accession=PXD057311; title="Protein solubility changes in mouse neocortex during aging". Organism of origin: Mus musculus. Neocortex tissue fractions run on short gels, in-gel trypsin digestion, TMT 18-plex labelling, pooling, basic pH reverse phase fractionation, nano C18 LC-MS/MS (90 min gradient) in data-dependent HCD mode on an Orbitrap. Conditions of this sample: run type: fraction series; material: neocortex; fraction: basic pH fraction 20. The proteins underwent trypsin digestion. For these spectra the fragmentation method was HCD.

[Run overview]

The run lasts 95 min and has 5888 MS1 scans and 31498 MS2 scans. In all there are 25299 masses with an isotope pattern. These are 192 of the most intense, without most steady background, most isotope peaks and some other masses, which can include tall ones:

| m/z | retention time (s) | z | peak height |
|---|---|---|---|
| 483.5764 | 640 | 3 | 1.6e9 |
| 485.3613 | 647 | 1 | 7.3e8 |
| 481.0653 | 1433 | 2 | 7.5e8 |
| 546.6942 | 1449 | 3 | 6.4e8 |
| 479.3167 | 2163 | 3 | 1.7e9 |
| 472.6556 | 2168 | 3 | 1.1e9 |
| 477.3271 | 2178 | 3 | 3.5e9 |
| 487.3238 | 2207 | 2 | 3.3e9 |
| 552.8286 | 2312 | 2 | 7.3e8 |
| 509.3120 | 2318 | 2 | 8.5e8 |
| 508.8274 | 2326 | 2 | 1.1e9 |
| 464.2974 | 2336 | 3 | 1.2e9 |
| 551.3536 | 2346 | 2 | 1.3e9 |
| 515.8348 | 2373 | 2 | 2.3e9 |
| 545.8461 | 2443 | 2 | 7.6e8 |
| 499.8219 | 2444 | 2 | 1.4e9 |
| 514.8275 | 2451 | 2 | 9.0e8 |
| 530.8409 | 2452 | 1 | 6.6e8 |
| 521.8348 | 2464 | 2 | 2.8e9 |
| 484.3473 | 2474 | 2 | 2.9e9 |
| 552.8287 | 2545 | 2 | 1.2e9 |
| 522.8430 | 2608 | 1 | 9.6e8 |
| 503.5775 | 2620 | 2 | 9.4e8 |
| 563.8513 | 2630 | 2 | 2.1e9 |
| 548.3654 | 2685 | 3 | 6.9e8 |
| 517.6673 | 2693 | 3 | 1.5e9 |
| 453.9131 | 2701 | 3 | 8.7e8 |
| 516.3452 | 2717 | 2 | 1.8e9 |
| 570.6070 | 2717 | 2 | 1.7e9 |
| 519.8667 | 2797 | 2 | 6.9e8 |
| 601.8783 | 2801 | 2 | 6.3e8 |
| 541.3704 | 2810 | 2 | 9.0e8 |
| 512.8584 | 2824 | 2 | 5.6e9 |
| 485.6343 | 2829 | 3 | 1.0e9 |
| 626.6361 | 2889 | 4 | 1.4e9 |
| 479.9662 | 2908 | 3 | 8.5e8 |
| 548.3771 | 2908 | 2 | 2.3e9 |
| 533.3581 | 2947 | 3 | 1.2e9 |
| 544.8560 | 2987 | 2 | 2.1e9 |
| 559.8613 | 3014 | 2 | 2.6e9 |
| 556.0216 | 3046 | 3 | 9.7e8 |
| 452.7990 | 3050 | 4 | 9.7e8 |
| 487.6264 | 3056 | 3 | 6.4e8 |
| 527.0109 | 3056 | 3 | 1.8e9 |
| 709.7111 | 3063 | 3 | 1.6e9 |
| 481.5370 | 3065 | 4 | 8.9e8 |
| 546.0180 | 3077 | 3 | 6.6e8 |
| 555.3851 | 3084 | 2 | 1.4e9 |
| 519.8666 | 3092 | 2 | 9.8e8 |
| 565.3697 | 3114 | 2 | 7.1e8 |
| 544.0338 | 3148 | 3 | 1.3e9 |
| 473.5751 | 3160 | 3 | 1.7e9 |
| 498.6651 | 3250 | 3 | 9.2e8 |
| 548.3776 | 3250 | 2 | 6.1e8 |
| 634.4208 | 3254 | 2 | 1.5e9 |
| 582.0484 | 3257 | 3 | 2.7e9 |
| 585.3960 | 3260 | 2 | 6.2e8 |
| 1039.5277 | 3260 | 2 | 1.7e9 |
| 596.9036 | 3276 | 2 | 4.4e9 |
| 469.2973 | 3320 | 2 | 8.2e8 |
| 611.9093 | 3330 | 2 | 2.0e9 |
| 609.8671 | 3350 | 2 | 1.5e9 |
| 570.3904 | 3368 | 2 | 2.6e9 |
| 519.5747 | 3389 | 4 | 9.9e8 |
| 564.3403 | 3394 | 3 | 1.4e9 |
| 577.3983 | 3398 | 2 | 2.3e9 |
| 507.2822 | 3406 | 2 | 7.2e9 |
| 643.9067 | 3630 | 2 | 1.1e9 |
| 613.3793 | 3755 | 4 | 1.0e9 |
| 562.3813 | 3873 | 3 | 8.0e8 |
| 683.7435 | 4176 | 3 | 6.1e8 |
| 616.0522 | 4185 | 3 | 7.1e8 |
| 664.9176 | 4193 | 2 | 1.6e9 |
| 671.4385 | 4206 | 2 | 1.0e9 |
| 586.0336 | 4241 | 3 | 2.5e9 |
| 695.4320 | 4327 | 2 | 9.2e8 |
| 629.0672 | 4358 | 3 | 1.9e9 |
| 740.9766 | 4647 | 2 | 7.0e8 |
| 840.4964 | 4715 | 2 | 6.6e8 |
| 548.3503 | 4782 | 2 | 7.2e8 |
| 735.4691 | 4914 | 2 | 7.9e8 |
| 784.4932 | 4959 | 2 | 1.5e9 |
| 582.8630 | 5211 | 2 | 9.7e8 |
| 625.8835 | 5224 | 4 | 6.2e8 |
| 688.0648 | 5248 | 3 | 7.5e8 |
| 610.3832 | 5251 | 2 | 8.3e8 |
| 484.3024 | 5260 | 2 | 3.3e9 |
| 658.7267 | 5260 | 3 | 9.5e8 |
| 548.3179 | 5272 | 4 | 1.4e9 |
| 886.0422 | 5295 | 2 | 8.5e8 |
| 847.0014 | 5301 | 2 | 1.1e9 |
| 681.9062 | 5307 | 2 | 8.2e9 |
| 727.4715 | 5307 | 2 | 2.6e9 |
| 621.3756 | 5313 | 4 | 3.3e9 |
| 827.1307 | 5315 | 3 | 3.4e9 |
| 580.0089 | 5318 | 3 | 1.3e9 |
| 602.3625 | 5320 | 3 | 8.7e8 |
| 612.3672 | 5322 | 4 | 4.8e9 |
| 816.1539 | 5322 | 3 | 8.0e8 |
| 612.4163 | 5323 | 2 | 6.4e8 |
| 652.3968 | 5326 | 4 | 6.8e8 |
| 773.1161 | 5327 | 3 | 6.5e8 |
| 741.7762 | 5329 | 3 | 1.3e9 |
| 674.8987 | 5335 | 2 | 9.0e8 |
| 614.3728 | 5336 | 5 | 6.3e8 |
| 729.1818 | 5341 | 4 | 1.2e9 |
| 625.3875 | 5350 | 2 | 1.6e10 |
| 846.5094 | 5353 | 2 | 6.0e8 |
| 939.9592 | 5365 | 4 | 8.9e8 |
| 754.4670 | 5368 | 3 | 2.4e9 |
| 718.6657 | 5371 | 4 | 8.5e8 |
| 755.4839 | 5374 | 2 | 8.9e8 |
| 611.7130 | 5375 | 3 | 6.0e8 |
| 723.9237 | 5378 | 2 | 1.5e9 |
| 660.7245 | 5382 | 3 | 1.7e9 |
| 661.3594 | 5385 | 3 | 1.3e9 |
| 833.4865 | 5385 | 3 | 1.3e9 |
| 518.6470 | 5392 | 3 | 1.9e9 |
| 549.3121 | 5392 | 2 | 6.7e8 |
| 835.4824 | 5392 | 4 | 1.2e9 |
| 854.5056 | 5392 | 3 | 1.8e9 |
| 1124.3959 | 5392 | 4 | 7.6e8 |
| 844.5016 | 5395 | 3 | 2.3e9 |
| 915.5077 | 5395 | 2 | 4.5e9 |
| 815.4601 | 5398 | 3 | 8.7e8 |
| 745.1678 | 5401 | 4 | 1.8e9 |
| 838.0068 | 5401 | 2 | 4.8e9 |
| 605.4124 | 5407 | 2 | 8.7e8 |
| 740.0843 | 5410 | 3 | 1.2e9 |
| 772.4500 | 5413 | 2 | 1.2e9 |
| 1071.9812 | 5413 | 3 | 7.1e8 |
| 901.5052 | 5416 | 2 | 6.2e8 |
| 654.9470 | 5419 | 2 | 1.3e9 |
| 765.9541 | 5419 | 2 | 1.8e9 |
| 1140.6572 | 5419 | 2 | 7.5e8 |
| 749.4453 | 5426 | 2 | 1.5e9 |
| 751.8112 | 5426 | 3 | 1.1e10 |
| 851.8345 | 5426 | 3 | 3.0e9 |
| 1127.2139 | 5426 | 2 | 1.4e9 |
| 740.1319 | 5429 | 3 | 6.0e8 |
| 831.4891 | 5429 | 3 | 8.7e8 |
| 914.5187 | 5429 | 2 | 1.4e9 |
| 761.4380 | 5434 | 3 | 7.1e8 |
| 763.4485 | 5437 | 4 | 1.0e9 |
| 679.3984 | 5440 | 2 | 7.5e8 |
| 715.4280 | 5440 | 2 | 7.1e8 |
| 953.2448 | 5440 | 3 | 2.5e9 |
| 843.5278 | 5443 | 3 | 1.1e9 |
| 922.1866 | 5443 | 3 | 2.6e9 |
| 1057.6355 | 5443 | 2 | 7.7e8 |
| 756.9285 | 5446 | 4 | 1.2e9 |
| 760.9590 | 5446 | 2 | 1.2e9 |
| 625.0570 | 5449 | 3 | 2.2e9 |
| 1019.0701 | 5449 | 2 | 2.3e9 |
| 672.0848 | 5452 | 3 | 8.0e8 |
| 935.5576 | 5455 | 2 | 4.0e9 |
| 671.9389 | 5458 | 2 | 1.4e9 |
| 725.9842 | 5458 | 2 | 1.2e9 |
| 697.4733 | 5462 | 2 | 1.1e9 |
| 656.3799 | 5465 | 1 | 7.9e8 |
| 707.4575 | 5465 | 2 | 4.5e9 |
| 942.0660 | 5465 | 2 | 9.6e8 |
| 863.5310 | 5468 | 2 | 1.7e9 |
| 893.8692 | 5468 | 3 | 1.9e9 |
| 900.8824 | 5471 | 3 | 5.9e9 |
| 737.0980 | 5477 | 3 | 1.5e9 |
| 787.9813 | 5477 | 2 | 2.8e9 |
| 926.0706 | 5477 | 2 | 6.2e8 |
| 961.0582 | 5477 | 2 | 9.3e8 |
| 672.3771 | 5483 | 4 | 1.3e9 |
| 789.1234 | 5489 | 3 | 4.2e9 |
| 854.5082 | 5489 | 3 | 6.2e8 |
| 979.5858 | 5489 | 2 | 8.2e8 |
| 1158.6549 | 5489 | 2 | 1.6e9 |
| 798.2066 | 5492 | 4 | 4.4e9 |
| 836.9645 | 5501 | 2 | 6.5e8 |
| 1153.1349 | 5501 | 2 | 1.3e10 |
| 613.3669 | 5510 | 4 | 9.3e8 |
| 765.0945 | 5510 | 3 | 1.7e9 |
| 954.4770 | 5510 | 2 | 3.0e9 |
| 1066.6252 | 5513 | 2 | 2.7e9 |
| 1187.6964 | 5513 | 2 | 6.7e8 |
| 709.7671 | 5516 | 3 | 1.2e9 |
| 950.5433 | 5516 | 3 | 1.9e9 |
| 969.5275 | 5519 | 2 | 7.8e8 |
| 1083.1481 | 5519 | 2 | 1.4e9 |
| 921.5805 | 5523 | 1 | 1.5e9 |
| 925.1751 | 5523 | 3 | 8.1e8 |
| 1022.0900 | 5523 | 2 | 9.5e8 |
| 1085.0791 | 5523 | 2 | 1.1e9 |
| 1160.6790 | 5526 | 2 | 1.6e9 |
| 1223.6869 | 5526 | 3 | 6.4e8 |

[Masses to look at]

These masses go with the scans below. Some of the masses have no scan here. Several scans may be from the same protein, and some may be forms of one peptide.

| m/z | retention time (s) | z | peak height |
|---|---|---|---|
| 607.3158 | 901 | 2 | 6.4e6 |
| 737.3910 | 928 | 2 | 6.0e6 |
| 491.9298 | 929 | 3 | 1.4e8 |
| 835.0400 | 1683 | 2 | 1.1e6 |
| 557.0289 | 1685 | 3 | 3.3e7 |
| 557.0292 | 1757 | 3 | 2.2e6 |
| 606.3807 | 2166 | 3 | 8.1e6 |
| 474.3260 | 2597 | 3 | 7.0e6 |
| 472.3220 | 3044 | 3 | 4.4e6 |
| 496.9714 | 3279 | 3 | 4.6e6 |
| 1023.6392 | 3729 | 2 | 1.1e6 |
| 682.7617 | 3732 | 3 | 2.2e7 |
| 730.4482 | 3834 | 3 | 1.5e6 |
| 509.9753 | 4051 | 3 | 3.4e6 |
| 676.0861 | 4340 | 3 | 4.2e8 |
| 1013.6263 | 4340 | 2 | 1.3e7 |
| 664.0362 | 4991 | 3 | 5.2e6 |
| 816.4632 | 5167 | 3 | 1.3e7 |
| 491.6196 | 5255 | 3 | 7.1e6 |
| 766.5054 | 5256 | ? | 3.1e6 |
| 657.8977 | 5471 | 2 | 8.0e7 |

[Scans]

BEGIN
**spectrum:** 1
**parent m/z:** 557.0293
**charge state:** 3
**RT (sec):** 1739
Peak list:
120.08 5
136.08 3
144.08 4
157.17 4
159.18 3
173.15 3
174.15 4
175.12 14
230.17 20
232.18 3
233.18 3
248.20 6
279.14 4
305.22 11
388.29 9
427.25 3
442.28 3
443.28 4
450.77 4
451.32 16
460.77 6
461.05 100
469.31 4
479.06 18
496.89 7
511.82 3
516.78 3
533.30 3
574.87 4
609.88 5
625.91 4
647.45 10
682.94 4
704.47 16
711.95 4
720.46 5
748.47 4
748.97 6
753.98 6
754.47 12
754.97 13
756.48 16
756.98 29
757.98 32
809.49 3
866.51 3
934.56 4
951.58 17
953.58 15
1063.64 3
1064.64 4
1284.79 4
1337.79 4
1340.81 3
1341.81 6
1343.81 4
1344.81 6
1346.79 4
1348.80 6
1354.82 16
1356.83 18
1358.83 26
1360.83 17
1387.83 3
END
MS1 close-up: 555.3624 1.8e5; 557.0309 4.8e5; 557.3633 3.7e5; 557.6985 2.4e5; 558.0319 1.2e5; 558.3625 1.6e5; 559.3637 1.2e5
Fragment annotation: y1 +K(tmtpro) = 451.32, y3 +PV = 647.45, y4 +G = 704.47, y6^2 +NK(tmtpro) = 625.91, b2 +(tmtpro)-NN = 533.30, b4^2 +K(tmtpro)G = 511.82, b6^2 +PV = 609.88, tag ion = 305.22
Suggested sequence: (tmtpro)-NNK(tmtpro)GPVK(tmtpro)
Confidence: probable
Protein: Protein disulfide-isomerase A4 (Pdia4, P08003)

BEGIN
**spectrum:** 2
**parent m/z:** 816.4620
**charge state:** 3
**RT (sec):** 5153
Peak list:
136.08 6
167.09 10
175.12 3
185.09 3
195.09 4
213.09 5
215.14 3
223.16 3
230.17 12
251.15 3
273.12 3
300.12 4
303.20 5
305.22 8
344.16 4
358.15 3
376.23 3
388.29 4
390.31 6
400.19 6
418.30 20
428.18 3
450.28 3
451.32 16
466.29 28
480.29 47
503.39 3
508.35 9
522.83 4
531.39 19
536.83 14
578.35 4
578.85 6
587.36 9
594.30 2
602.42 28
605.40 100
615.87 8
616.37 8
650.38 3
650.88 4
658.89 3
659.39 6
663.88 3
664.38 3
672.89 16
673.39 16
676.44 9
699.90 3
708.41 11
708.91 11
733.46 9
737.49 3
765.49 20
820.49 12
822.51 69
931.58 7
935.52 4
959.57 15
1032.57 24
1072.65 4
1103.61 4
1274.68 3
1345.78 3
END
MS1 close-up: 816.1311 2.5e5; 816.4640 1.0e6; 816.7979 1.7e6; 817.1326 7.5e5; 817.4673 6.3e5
Fragment annotation: y1 +K(tmtpro) = 451.32, y2 +G = 508.35, y3 +P = 605.40, y3^2 = 303.20, y4 +A = 676.44, y5 +G = 733.46, y6 +S = 820.49, y7 +D = 935.52, y8 +P = 1032.57, y9 +A = 1103.61, y11 +GN = 1274.68, b1 +(tmtpro)-L = 418.30, b2 +I = 531.39, b3 +A = 602.42, b4 +Y = 765.49, b5 +G = 822.51, b6 +H = 959.57, b6^2 = 480.29, b7 +I = 1072.65, b7^2 = 536.83, b8^2 +T = 587.36, b9^2 +G = 615.87, b10^2 +N = 672.89, b11^2 +A = 708.41, b8-18^2 = 578.35, b10-18^2 = 663.88, a1 = 390.31, a2 = 503.39, a4 = 737.49, a6 = 931.58, internal GH-28 = 167.09, internal PD-28 = 185.09, internal GH = 195.09, internal PD = 213.09, internal IT = 215.14, internal HI-28 = 223.16, internal HI = 251.15, internal TGN = 273.12, internal PDS = 300.12, internal TGNA = 344.16, internal YGH = 358.15, internal PDSGA = 428.18, imm. Y = 136.08, tag ion = 305.22, b8-18^2+i = 578.85, b9^2+i = 616.37, b10-18^2+i = 664.38, b10^2+i = 673.39, b11^2+i = 708.91
Suggested sequence: (tmtpro)-LIAYGHITGNAPDSGAPGK(tmtpro)
Confidence: confident
Protein: Brefeldin A-inhibited guanine nucleotide-exchange protein 2 (Arfgef2, A2A5R2)

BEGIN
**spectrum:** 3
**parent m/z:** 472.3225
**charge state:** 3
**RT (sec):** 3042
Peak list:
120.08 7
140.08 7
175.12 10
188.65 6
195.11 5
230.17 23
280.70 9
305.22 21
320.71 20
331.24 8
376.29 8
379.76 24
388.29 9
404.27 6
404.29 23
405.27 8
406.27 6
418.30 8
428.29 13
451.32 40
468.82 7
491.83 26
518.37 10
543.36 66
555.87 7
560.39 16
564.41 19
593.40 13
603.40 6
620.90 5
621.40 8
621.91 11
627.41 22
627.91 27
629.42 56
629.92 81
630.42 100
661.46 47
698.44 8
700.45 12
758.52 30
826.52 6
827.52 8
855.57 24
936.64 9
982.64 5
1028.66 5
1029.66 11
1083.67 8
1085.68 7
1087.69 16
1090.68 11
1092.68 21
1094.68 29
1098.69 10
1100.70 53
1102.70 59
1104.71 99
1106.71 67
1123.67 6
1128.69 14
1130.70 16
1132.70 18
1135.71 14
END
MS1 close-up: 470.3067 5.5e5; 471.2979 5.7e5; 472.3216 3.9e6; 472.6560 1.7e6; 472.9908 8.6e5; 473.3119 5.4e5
Fragment annotation: y1 +K(tmtpro) = 451.32, y2 +L = 564.41, y3 +P = 661.46, y3^2 = 331.24, y4 +P = 758.52, y4^2 = 379.76, y5 +P = 855.57, y5^2 = 428.29, b1 +(tmtpro)-V = 404.29, b2 +R = 560.39, b2^2 = 280.70, b2-17 = 543.36, b3-17^2 = 320.71, a1 = 376.29, tag ion = 305.22
Suggested sequence: (tmtpro)-VRPPPLK(tmtpro)
Confidence: confident
Protein: Protein capicua homolog (Cic, Q924A2)

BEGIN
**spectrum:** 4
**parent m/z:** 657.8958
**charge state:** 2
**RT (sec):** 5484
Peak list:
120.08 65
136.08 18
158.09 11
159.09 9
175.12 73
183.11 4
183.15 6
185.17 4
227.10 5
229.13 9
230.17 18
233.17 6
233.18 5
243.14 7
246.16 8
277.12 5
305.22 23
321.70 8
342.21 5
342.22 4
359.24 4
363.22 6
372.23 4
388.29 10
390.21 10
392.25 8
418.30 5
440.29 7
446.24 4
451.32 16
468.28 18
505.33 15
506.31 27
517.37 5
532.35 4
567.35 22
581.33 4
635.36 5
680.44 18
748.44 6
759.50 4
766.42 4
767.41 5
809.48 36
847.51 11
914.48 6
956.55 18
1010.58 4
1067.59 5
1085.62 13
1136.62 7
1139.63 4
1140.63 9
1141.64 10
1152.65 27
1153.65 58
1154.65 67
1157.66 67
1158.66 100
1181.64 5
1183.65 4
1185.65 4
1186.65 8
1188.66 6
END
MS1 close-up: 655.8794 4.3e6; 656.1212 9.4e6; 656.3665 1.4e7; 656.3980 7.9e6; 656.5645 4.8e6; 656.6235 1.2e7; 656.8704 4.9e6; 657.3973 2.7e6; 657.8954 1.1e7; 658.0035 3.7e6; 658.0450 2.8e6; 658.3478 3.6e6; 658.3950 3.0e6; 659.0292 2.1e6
Fragment annotation: y1 +R = 175.12, y2 +A = 246.16, y3 +I = 359.24, y4 +F = 506.31, y5 +E = 635.36, y6 +I = 748.44, y7 +V = 847.51, b1 +(tmtpro)-Y = 468.28, b2 +V = 567.35, b3 +I = 680.44, b4 +E = 809.48, b5 +F = 956.55, y1-17 = 158.09, y2-17 = 229.13, y3-17 = 342.22, a1 = 440.29, internal VIE = 342.21, internal IEF = 390.21, imm. F = 120.08, imm. Y = 136.08, tag ion = 305.22
Suggested sequence: (tmtpro)-YVIEFIAR
Confidence: confident
Protein: Kininogen-1 (Kng1, O08677)

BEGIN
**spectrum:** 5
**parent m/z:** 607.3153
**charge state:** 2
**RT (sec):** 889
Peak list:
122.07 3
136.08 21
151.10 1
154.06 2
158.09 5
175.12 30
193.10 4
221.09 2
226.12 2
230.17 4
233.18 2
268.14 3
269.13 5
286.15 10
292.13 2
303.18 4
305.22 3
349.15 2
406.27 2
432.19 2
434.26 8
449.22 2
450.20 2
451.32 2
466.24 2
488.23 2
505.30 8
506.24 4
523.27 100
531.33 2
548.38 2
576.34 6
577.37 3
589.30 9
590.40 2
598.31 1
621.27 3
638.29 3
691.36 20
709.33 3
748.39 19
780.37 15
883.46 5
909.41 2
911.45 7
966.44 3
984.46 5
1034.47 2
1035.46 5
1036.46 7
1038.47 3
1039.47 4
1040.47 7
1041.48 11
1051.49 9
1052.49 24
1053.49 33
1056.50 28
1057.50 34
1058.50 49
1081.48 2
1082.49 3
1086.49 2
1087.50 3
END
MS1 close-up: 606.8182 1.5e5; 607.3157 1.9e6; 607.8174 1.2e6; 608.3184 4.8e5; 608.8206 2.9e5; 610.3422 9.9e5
Fragment annotation: y1 +R = 175.12, y2 +Q = 303.18, y3 +Y = 466.24, y4 +G = 523.27, y5 +D = 638.29, y6 +A = 709.33, y7 +A = 780.37, b1 +(tmtpro)-E = 434.26, b2 +A = 505.30, b3 +A = 576.34, b4 +D = 691.36, b5 +G = 748.39, b6 +Y = 911.45, y1-17 = 158.09, y2-17 = 286.15, y3-17 = 449.22, y4-17 = 506.24, y5-17 = 621.27, a1 = 406.27, a6 = 883.46, prec-18^2 = 598.31, internal GY-28 = 193.10, internal GY = 221.09, internal YQ = 292.13, internal GYQ = 349.15, imm. Y = 136.08, tag ion = 305.22
Suggested sequence: (tmtpro)-EAADGYQR
Confidence: confident
Protein: Stress-induced-phosphoprotein 1 (Stip1, Q60864)

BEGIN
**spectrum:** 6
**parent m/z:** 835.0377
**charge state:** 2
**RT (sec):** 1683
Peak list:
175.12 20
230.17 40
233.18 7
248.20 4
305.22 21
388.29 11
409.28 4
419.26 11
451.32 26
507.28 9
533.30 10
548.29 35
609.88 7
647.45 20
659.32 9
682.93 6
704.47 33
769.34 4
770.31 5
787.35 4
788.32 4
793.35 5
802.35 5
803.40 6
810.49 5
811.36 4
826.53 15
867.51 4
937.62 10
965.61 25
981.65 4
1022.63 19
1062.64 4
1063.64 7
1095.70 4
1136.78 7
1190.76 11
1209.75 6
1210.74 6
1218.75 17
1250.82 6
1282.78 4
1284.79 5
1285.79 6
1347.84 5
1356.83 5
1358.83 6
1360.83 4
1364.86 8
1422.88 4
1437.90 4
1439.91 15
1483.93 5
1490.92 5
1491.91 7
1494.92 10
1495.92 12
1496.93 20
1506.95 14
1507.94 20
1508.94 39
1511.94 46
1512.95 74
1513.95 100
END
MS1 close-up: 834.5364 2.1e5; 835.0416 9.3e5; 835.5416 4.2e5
Same neutral mass as scan 1, at another charge. Shared peaks include scan 1's b2, b6^2, y1, y3 and y4.
Fragment annotation: y1 +K(tmtpro) = 451.32, y3 +PV = 647.45, y4 +G = 704.47, y5 +K(tmtpro) = 1136.78, y6 +N = 1250.82, b1 +(tmtpro)-N = 419.26, b2 +N = 533.30, b3 +K(tmtpro) = 965.61, b4 +G = 1022.63, b6 +PV = 1218.75, b6^2 = 609.88, a3 = 937.62, a6 = 1190.76, prec-17^2 = 826.53, tag ion = 305.22
Suggested sequence: (tmtpro)-NNK(tmtpro)GPVK(tmtpro)
Confidence: confident
Protein: Protein disulfide-isomerase A4 (Pdia4, P08003)

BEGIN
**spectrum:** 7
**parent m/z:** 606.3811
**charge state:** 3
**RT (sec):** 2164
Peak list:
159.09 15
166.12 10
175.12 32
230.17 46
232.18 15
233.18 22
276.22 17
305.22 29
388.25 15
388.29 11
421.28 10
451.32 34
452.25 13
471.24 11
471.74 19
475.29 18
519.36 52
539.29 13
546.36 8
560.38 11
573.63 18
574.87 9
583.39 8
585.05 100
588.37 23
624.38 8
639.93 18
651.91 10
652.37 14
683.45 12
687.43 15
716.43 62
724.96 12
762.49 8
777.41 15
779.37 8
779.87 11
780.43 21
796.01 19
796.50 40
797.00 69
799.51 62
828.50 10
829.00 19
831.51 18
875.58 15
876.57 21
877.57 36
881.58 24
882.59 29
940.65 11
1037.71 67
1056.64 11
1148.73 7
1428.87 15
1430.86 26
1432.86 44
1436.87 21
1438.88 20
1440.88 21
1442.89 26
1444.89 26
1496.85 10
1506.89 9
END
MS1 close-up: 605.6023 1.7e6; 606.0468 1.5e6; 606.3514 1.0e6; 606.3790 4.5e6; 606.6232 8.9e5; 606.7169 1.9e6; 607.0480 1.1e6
Fragment annotation: y1 +K(tmtpro) = 451.32, y3 +GK(tmtpro) = 940.65, y4 +P = 1037.71, y4^2 = 519.36, y5^2 +Q = 583.39, y6^2 +I = 639.93, y7^2 +S = 683.45, b1 +(tmtpro)-M(ox) = 452.25, b2 +S = 539.29, b3 +I = 652.37, b4 +Q = 780.43, y5-17 = 1148.73, y5-17^2 = 574.87, b2-64 = 475.29, b3-64 = 588.37, b4-64 = 716.43, a3 = 624.38, prec-64^3 = 585.05, tag ion = 305.22
Suggested sequence: (tmtpro)-M(ox)SIQPGK(tmtpro)K(tmtpro)
Confidence: confident
Protein: E3 ubiquitin-protein ligase HECW2 (Hecw2, Q6I6G8)

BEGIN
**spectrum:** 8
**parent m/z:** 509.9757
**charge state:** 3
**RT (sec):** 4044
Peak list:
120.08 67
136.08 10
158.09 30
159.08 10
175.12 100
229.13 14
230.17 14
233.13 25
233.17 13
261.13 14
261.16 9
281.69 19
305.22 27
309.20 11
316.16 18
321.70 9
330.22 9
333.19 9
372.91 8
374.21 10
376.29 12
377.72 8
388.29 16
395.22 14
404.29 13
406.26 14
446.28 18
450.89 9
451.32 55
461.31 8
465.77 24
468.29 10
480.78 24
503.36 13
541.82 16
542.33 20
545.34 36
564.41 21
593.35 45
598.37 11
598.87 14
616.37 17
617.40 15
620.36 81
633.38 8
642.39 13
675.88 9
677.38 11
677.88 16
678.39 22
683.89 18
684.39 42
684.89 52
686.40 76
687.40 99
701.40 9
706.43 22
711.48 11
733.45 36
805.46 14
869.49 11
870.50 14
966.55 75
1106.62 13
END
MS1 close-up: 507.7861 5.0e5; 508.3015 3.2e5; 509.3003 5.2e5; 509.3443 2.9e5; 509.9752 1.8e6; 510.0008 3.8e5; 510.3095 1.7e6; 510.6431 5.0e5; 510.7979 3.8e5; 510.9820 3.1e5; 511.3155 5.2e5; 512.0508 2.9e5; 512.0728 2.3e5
Fragment annotation: y1 +R = 175.12, y3 +SA = 333.19, y4 +L = 446.28, y5 +F = 593.35, y6 +I = 706.43, y7 +Y = 869.49, y8 +P = 966.55, b1 +(tmtpro)-T = 406.26, b2^2 +R = 281.69, b3^2 +P = 330.22, b5^2 +YI = 468.29, b6^2 +F = 541.82, b7^2 +L = 598.37, y1-17 = 158.09, y2-17 = 229.13, y3-17 = 316.16, b2-17 = 545.34, b3-17^2 = 321.70, b4-17 = 805.46, internal PYI = 374.21, imm. F = 120.08, imm. Y = 136.08, tag ion = 305.22, b6^2+i = 542.33, b7^2+i = 598.87
Suggested sequence: (tmtpro)-TRPYIFLSAR
Confidence: confident
Protein: Cytosolic carboxypeptidase 1 (Agtpbp1, Q641K1)

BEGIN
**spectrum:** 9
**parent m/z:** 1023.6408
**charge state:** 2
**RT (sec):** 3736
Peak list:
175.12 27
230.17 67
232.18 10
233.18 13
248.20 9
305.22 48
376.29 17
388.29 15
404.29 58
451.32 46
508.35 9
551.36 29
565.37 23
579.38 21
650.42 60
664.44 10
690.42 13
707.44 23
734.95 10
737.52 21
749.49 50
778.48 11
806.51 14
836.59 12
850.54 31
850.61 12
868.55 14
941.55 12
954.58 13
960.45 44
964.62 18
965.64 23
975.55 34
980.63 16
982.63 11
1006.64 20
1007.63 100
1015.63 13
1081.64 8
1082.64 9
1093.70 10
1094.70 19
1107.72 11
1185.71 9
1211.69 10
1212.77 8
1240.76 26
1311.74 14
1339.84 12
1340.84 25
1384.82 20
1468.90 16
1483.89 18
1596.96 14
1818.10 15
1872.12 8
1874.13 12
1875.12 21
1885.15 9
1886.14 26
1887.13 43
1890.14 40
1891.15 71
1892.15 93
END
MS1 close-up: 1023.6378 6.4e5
Fragment annotation: y1 +K(tmtpro) = 451.32, y2 +Q = 579.38, y3 +Q = 707.44, y4 +V = 806.51, y6 +QF = 1081.64, b1 +(tmtpro)-V = 404.29, b2 +K(tmtpro) = 836.59, b3 +E = 965.64, b4 +Q = 1093.70, b5 +F = 1240.76, b6 +V = 1339.84, y3-17 = 690.42, a1 = 376.29, a5 = 1212.77, tag ion = 305.22, y6+i = 1082.64
Suggested sequence: (tmtpro)-VK(tmtpro)EQFVQQK(tmtpro)
Confidence: confident
Protein: Golgin subfamily A member 3 (Golga3, P55937)

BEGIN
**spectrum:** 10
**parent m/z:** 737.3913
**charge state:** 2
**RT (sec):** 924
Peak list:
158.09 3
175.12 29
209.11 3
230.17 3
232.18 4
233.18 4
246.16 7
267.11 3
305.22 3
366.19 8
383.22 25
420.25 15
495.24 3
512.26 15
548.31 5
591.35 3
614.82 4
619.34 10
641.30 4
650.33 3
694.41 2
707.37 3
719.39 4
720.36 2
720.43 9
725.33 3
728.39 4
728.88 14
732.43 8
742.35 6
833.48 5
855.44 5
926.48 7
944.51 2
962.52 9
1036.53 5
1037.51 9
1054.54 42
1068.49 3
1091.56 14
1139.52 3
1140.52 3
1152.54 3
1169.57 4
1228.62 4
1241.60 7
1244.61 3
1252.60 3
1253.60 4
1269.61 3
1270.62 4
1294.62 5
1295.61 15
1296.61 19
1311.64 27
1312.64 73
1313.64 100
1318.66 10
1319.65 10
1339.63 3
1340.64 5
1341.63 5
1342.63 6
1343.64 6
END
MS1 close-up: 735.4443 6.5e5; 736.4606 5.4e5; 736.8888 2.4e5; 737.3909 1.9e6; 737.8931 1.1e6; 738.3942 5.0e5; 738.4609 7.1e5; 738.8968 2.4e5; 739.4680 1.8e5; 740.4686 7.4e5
Fragment annotation: y1 +R = 175.12, y2 +A = 246.16, y3 +H = 383.22, y4 +E = 512.26, y5 +E = 641.30, y6 +T = 742.35, y7 +L = 855.44, y8 +A = 926.48, y9 +Q = 1054.54, b1 +(tmtpro)-D = 420.25, b2 +Q = 548.31, b3 +A = 619.34, b4 +L = 732.43, b5 +T = 833.48, b6 +E = 962.52, b7 +E = 1091.56, b8 +H = 1228.62, b8^2 = 614.82, b9^2 +A = 650.33, y1-17 = 158.09, y3-17 = 366.19, y4-17 = 495.24, y6-17 = 725.33, y9-18 = 1036.53, y9-17 = 1037.51, b6-18 = 944.51, a3 = 591.35, prec-18^2 = 728.39, prec-17^2 = 728.88, internal HA = 209.11, internal EH = 267.11, tag ion = 305.22
Suggested sequence: (tmtpro)-DQALTEEHAR
Confidence: confident
Protein: Alpha-actinin-1 (Actn1, Q7TPR4)

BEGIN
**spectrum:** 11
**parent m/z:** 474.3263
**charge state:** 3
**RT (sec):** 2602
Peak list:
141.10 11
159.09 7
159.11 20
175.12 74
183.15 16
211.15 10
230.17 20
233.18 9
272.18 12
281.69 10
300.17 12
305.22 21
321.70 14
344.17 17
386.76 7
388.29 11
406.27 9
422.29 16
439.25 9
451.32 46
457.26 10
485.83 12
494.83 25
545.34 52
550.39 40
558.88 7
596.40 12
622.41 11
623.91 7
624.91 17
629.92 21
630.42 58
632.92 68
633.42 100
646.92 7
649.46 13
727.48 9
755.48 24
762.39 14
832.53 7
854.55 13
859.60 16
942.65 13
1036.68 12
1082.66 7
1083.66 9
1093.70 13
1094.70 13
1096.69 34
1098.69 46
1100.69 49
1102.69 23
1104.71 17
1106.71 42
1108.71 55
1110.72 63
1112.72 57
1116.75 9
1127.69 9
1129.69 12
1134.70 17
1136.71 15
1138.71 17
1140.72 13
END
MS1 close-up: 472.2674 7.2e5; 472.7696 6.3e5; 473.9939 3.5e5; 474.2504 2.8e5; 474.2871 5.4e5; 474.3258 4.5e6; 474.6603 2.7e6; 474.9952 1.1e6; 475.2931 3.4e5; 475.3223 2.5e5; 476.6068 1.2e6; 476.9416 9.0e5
Fragment annotation: y1 +K(tmtpro) = 451.32, y2 +V = 550.39, y3 +V = 649.46, y5 +PL = 859.60, b1 +(tmtpro)-T = 406.27, b2^2 +R = 281.69, b4^2 +PL = 386.76, b6^2 +VV = 485.83, b2-17 = 545.34, b3-17^2 = 321.70, b4-17 = 755.48, b5-17 = 854.55, tag ion = 305.22
Suggested sequence: (tmtpro)-TRPLVVK(tmtpro)
Confidence: confident
Protein: Ribonuclease P protein subunit p38 (Rpp38, Q80UU2)

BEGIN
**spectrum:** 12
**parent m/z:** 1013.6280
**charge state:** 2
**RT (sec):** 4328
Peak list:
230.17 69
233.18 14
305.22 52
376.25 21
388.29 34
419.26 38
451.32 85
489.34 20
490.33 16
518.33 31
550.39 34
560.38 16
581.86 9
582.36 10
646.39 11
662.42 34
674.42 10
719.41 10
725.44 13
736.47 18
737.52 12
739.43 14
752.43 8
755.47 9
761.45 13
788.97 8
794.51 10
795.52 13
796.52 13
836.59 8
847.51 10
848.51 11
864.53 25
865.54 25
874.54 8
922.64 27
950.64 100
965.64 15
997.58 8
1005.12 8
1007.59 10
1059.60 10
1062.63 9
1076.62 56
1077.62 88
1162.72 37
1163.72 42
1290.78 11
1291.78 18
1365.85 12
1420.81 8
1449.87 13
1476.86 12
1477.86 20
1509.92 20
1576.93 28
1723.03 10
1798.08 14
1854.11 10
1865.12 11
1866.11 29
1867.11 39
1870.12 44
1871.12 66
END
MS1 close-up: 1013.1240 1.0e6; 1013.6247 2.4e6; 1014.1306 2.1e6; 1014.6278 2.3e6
Fragment annotation: y1 +K(tmtpro) = 451.32, y2 +V = 550.39, y3 +W = 736.47, y4 +Q = 864.53, y6 +PD = 1076.62, b1 +(tmtpro)-N = 419.26, b2 +V = 518.33, b3 +K(tmtpro) = 950.64, b5 +PD = 1162.72, b5^2 = 581.86, b6 +Q = 1290.78, b7 +W = 1476.86, y4-17 = 847.51, a2 = 490.33, a3 = 922.64, prec-17^2 = 1005.12, tag ion = 305.22, b5^2+i = 582.36, y4-17+i = 848.51, y4+i = 865.54, b5+i = 1163.72, b7+i = 1477.86
Suggested sequence: (tmtpro)-NVK(tmtpro)PDQWVK(tmtpro)
Confidence: confident
Protein: Puromycin-sensitive aminopeptidase (Npepps, Q11011)

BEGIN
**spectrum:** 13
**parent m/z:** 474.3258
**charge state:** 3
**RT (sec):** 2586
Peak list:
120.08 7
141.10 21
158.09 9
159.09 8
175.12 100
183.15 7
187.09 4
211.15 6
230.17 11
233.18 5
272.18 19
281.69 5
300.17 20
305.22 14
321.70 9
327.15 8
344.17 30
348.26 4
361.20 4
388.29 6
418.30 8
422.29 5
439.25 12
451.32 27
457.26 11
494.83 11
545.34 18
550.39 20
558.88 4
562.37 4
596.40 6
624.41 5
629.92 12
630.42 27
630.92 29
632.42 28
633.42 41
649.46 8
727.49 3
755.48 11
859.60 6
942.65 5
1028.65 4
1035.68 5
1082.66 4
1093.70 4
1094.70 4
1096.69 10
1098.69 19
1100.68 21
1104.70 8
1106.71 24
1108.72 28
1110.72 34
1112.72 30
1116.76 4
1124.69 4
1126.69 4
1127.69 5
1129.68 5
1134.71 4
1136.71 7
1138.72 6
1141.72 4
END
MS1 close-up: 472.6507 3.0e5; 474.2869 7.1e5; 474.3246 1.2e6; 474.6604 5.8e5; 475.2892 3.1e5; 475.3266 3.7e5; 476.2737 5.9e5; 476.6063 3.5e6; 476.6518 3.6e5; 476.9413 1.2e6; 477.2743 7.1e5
The same precursor as scan 11 and at about the same time. Recurring here: scan 11's b2^2, y1, y2, y3 and y5.
Fragment annotation: y1 +K(tmtpro) = 451.32, y2 +V = 550.39, y3 +V = 649.46, y5 +PL = 859.60, b2 +(tmtpro)-TR = 562.37, b2^2 = 281.69, b2-17 = 545.34, b3-17^2 = 321.70, b4-17 = 755.48, tag ion = 305.22
Suggested sequence: (tmtpro)-TRPLVVK(tmtpro)
Confidence: probable
Protein: Ribonuclease P protein subunit p38 (Rpp38, Q80UU2)

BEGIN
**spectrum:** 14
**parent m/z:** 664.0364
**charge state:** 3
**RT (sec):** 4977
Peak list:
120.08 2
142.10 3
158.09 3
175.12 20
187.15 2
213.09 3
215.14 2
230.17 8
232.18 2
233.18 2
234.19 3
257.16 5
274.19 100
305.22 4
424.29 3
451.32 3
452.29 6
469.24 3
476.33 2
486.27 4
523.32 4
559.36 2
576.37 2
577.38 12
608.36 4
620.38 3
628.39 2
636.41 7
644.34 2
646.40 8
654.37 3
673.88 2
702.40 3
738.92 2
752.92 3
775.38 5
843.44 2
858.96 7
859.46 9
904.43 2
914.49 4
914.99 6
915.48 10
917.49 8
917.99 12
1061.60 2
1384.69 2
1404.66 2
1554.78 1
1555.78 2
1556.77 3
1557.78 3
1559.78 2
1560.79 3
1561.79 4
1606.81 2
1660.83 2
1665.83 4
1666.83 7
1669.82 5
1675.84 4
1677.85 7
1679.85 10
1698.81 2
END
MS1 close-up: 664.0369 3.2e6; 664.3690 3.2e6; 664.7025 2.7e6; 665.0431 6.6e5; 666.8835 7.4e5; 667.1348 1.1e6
Fragment annotation: y1 +R = 175.12, y2 +V = 274.19, y4 +PD = 486.27, y6 +GT = 644.34, y7 +M = 775.38, y8 +E = 904.43, b1 +(tmtpro)-F = 452.29, b2 +A = 523.32, b3 +M = 654.37, b5^2 +K(tmtpro)E = 608.36, b6^2 +M = 673.88, b7^2 +G = 702.40, b8^2 +T = 752.92, b10^2 +PD = 858.96, y1-17 = 158.09, y2-17 = 257.16, y4-17 = 469.24, a1 = 424.29, internal PD = 213.09, imm. F = 120.08, tag ion = 305.22, b10^2+i = 859.46
Suggested sequence: (tmtpro)-FAMK(tmtpro)EMGTPDVR
Confidence: confident
Protein: Large ribosomal subunit protein eL31 (Rpl31, P62900)

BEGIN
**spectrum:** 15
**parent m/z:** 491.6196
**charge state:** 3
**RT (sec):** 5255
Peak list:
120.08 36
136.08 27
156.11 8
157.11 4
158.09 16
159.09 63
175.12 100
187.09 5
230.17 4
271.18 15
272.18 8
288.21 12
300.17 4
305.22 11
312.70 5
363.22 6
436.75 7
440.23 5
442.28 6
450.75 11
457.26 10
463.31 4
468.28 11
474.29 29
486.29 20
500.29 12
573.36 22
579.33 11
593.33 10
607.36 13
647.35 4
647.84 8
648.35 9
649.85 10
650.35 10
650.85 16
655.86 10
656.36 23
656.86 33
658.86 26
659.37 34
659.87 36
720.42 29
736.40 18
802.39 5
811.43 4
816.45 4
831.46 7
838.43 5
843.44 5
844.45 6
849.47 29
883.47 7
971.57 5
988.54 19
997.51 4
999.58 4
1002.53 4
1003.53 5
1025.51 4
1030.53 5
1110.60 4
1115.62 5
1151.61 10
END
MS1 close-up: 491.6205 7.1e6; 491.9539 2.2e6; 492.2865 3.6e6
Fragment annotation: y1 +R = 175.12, y2 +L = 288.21, y3 +W = 474.29, y4 +V = 573.36, y5 +F = 720.42, y6 +E = 849.47, b1 +(tmtpro)-Y = 468.28, b2^2 +R = 312.70, b4^2 +EF = 450.75, b5 +V = 999.58, b5^2 = 500.29, b6^2 +W = 593.33, y1-18 = 157.11, y1-17 = 158.09, y2-17 = 271.18, y3-17 = 457.26, y6-18 = 831.46, y7-17 = 988.54, b2-17 = 607.36, b3-17 = 736.40, b4-17 = 883.47, a5 = 971.57, internal WL-28 = 272.18, internal WL = 300.17, imm. F = 120.08, imm. Y = 136.08, imm. W = 159.09, tag ion = 305.22
Suggested sequence: (tmtpro)-YREFVWLR
Confidence: confident
Protein: Sorting nexin-10 (Snx10, Q9CWT3) (or a close relative)

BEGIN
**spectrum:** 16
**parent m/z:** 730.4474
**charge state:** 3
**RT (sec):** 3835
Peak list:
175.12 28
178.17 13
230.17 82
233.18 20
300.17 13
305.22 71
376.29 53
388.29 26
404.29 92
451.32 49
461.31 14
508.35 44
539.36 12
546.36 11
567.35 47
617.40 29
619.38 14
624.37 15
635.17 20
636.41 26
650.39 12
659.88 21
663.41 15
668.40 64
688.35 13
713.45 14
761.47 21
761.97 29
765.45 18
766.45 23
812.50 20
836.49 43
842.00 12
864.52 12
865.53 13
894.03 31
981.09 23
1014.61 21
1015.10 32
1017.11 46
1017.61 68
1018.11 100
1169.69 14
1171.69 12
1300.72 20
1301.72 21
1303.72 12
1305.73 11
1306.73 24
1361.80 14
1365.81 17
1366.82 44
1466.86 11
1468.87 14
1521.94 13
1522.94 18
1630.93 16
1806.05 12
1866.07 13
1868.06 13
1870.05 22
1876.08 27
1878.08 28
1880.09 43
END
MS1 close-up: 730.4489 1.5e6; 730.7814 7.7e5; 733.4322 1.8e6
Fragment annotation: y1 +K(tmtpro) = 451.32, y2 +G = 508.35, y3 +Q = 636.41, y5 +AE = 836.49, y7^2 +GK(tmtpro) = 663.41, y9 +PV = 1521.94, y9^2 = 761.47, b1 +(tmtpro)-V = 404.29, b2 +Y = 567.35, b3 +T = 668.40, b4 +P = 765.45, b5 +V = 864.52, y3-17 = 619.38, b3-18 = 650.39, a1 = 376.29, a2 = 539.36, tag ion = 305.22, y9^2+i = 761.97, y9+i = 1522.94
Suggested sequence: (tmtpro)-VYTPVGK(tmtpro)AEQGK(tmtpro)
Confidence: confident
Protein: Puromycin-sensitive aminopeptidase (Npepps, Q11011)

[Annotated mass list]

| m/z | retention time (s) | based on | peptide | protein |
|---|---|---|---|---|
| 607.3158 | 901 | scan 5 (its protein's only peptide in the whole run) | (tmtpro)-EAADGYQR | Stip1 (rests on one peptide) |
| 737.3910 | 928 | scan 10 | (tmtpro)-DQALTEEHAR | Actn1 |
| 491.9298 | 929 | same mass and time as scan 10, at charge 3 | (tmtpro)-DQALTEEHAR | Actn1 |
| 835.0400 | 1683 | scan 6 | (tmtpro)-NNK(tmtpro)GPVK(tmtpro) | Pdia4 |
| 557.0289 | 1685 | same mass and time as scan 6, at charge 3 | (tmtpro)-NNK(tmtpro)GPVK(tmtpro) | Pdia4 |
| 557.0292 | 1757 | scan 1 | (tmtpro)-NNK(tmtpro)GPVK(tmtpro) | Pdia4 |
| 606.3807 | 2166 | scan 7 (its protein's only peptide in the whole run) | (tmtpro)-M(ox)SIQPGK(tmtpro)K(tmtpro) | Hecw2 (rests on one peptide) |
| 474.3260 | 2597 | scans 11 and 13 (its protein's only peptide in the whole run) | (tmtpro)-TRPLVVK(tmtpro) | Rpp38 (rests on one peptide) |
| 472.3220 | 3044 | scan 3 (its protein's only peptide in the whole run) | (tmtpro)-VRPPPLK(tmtpro) | Cic (rests on one peptide) |
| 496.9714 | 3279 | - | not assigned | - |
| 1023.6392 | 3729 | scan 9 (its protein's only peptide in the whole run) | (tmtpro)-VK(tmtpro)EQFVQQK(tmtpro) | Golga3 (rests on one peptide) |
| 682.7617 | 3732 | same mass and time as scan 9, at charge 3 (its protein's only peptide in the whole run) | (tmtpro)-VK(tmtpro)EQFVQQK(tmtpro) | Golga3 (rests on one peptide) |
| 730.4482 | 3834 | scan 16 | (tmtpro)-VYTPVGK(tmtpro)AEQGK(tmtpro) | Npepps |
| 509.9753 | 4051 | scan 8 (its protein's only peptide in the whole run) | (tmtpro)-TRPYIFLSAR | Agtpbp1 (rests on one peptide) |
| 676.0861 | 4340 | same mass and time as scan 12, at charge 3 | (tmtpro)-NVK(tmtpro)PDQWVK(tmtpro) | Npepps |
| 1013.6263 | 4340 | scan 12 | (tmtpro)-NVK(tmtpro)PDQWVK(tmtpro) | Npepps |
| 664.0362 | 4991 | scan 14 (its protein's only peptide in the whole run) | (tmtpro)-FAMK(tmtpro)EMGTPDVR | Rpl31 (rests on one peptide) |
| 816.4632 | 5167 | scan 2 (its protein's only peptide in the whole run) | (tmtpro)-LIAYGHITGNAPDSGAPGK(tmtpro) | Arfgef2 (rests on one peptide) |
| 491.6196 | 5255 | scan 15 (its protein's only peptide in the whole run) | (tmtpro)-YREFVWLR | Snx10 (or a close relative) (rests on one peptide) |
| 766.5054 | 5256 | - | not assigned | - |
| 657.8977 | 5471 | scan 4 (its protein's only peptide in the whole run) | (tmtpro)-YVIEFIAR | Kng1 (rests on one peptide) |

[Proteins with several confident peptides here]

- Scans 12 and 16: 2 peptides of Puromycin-sensitive aminopeptidase (Npepps, Q11011). These scans cover residues 269-280 and 573-581 of its 920 residues.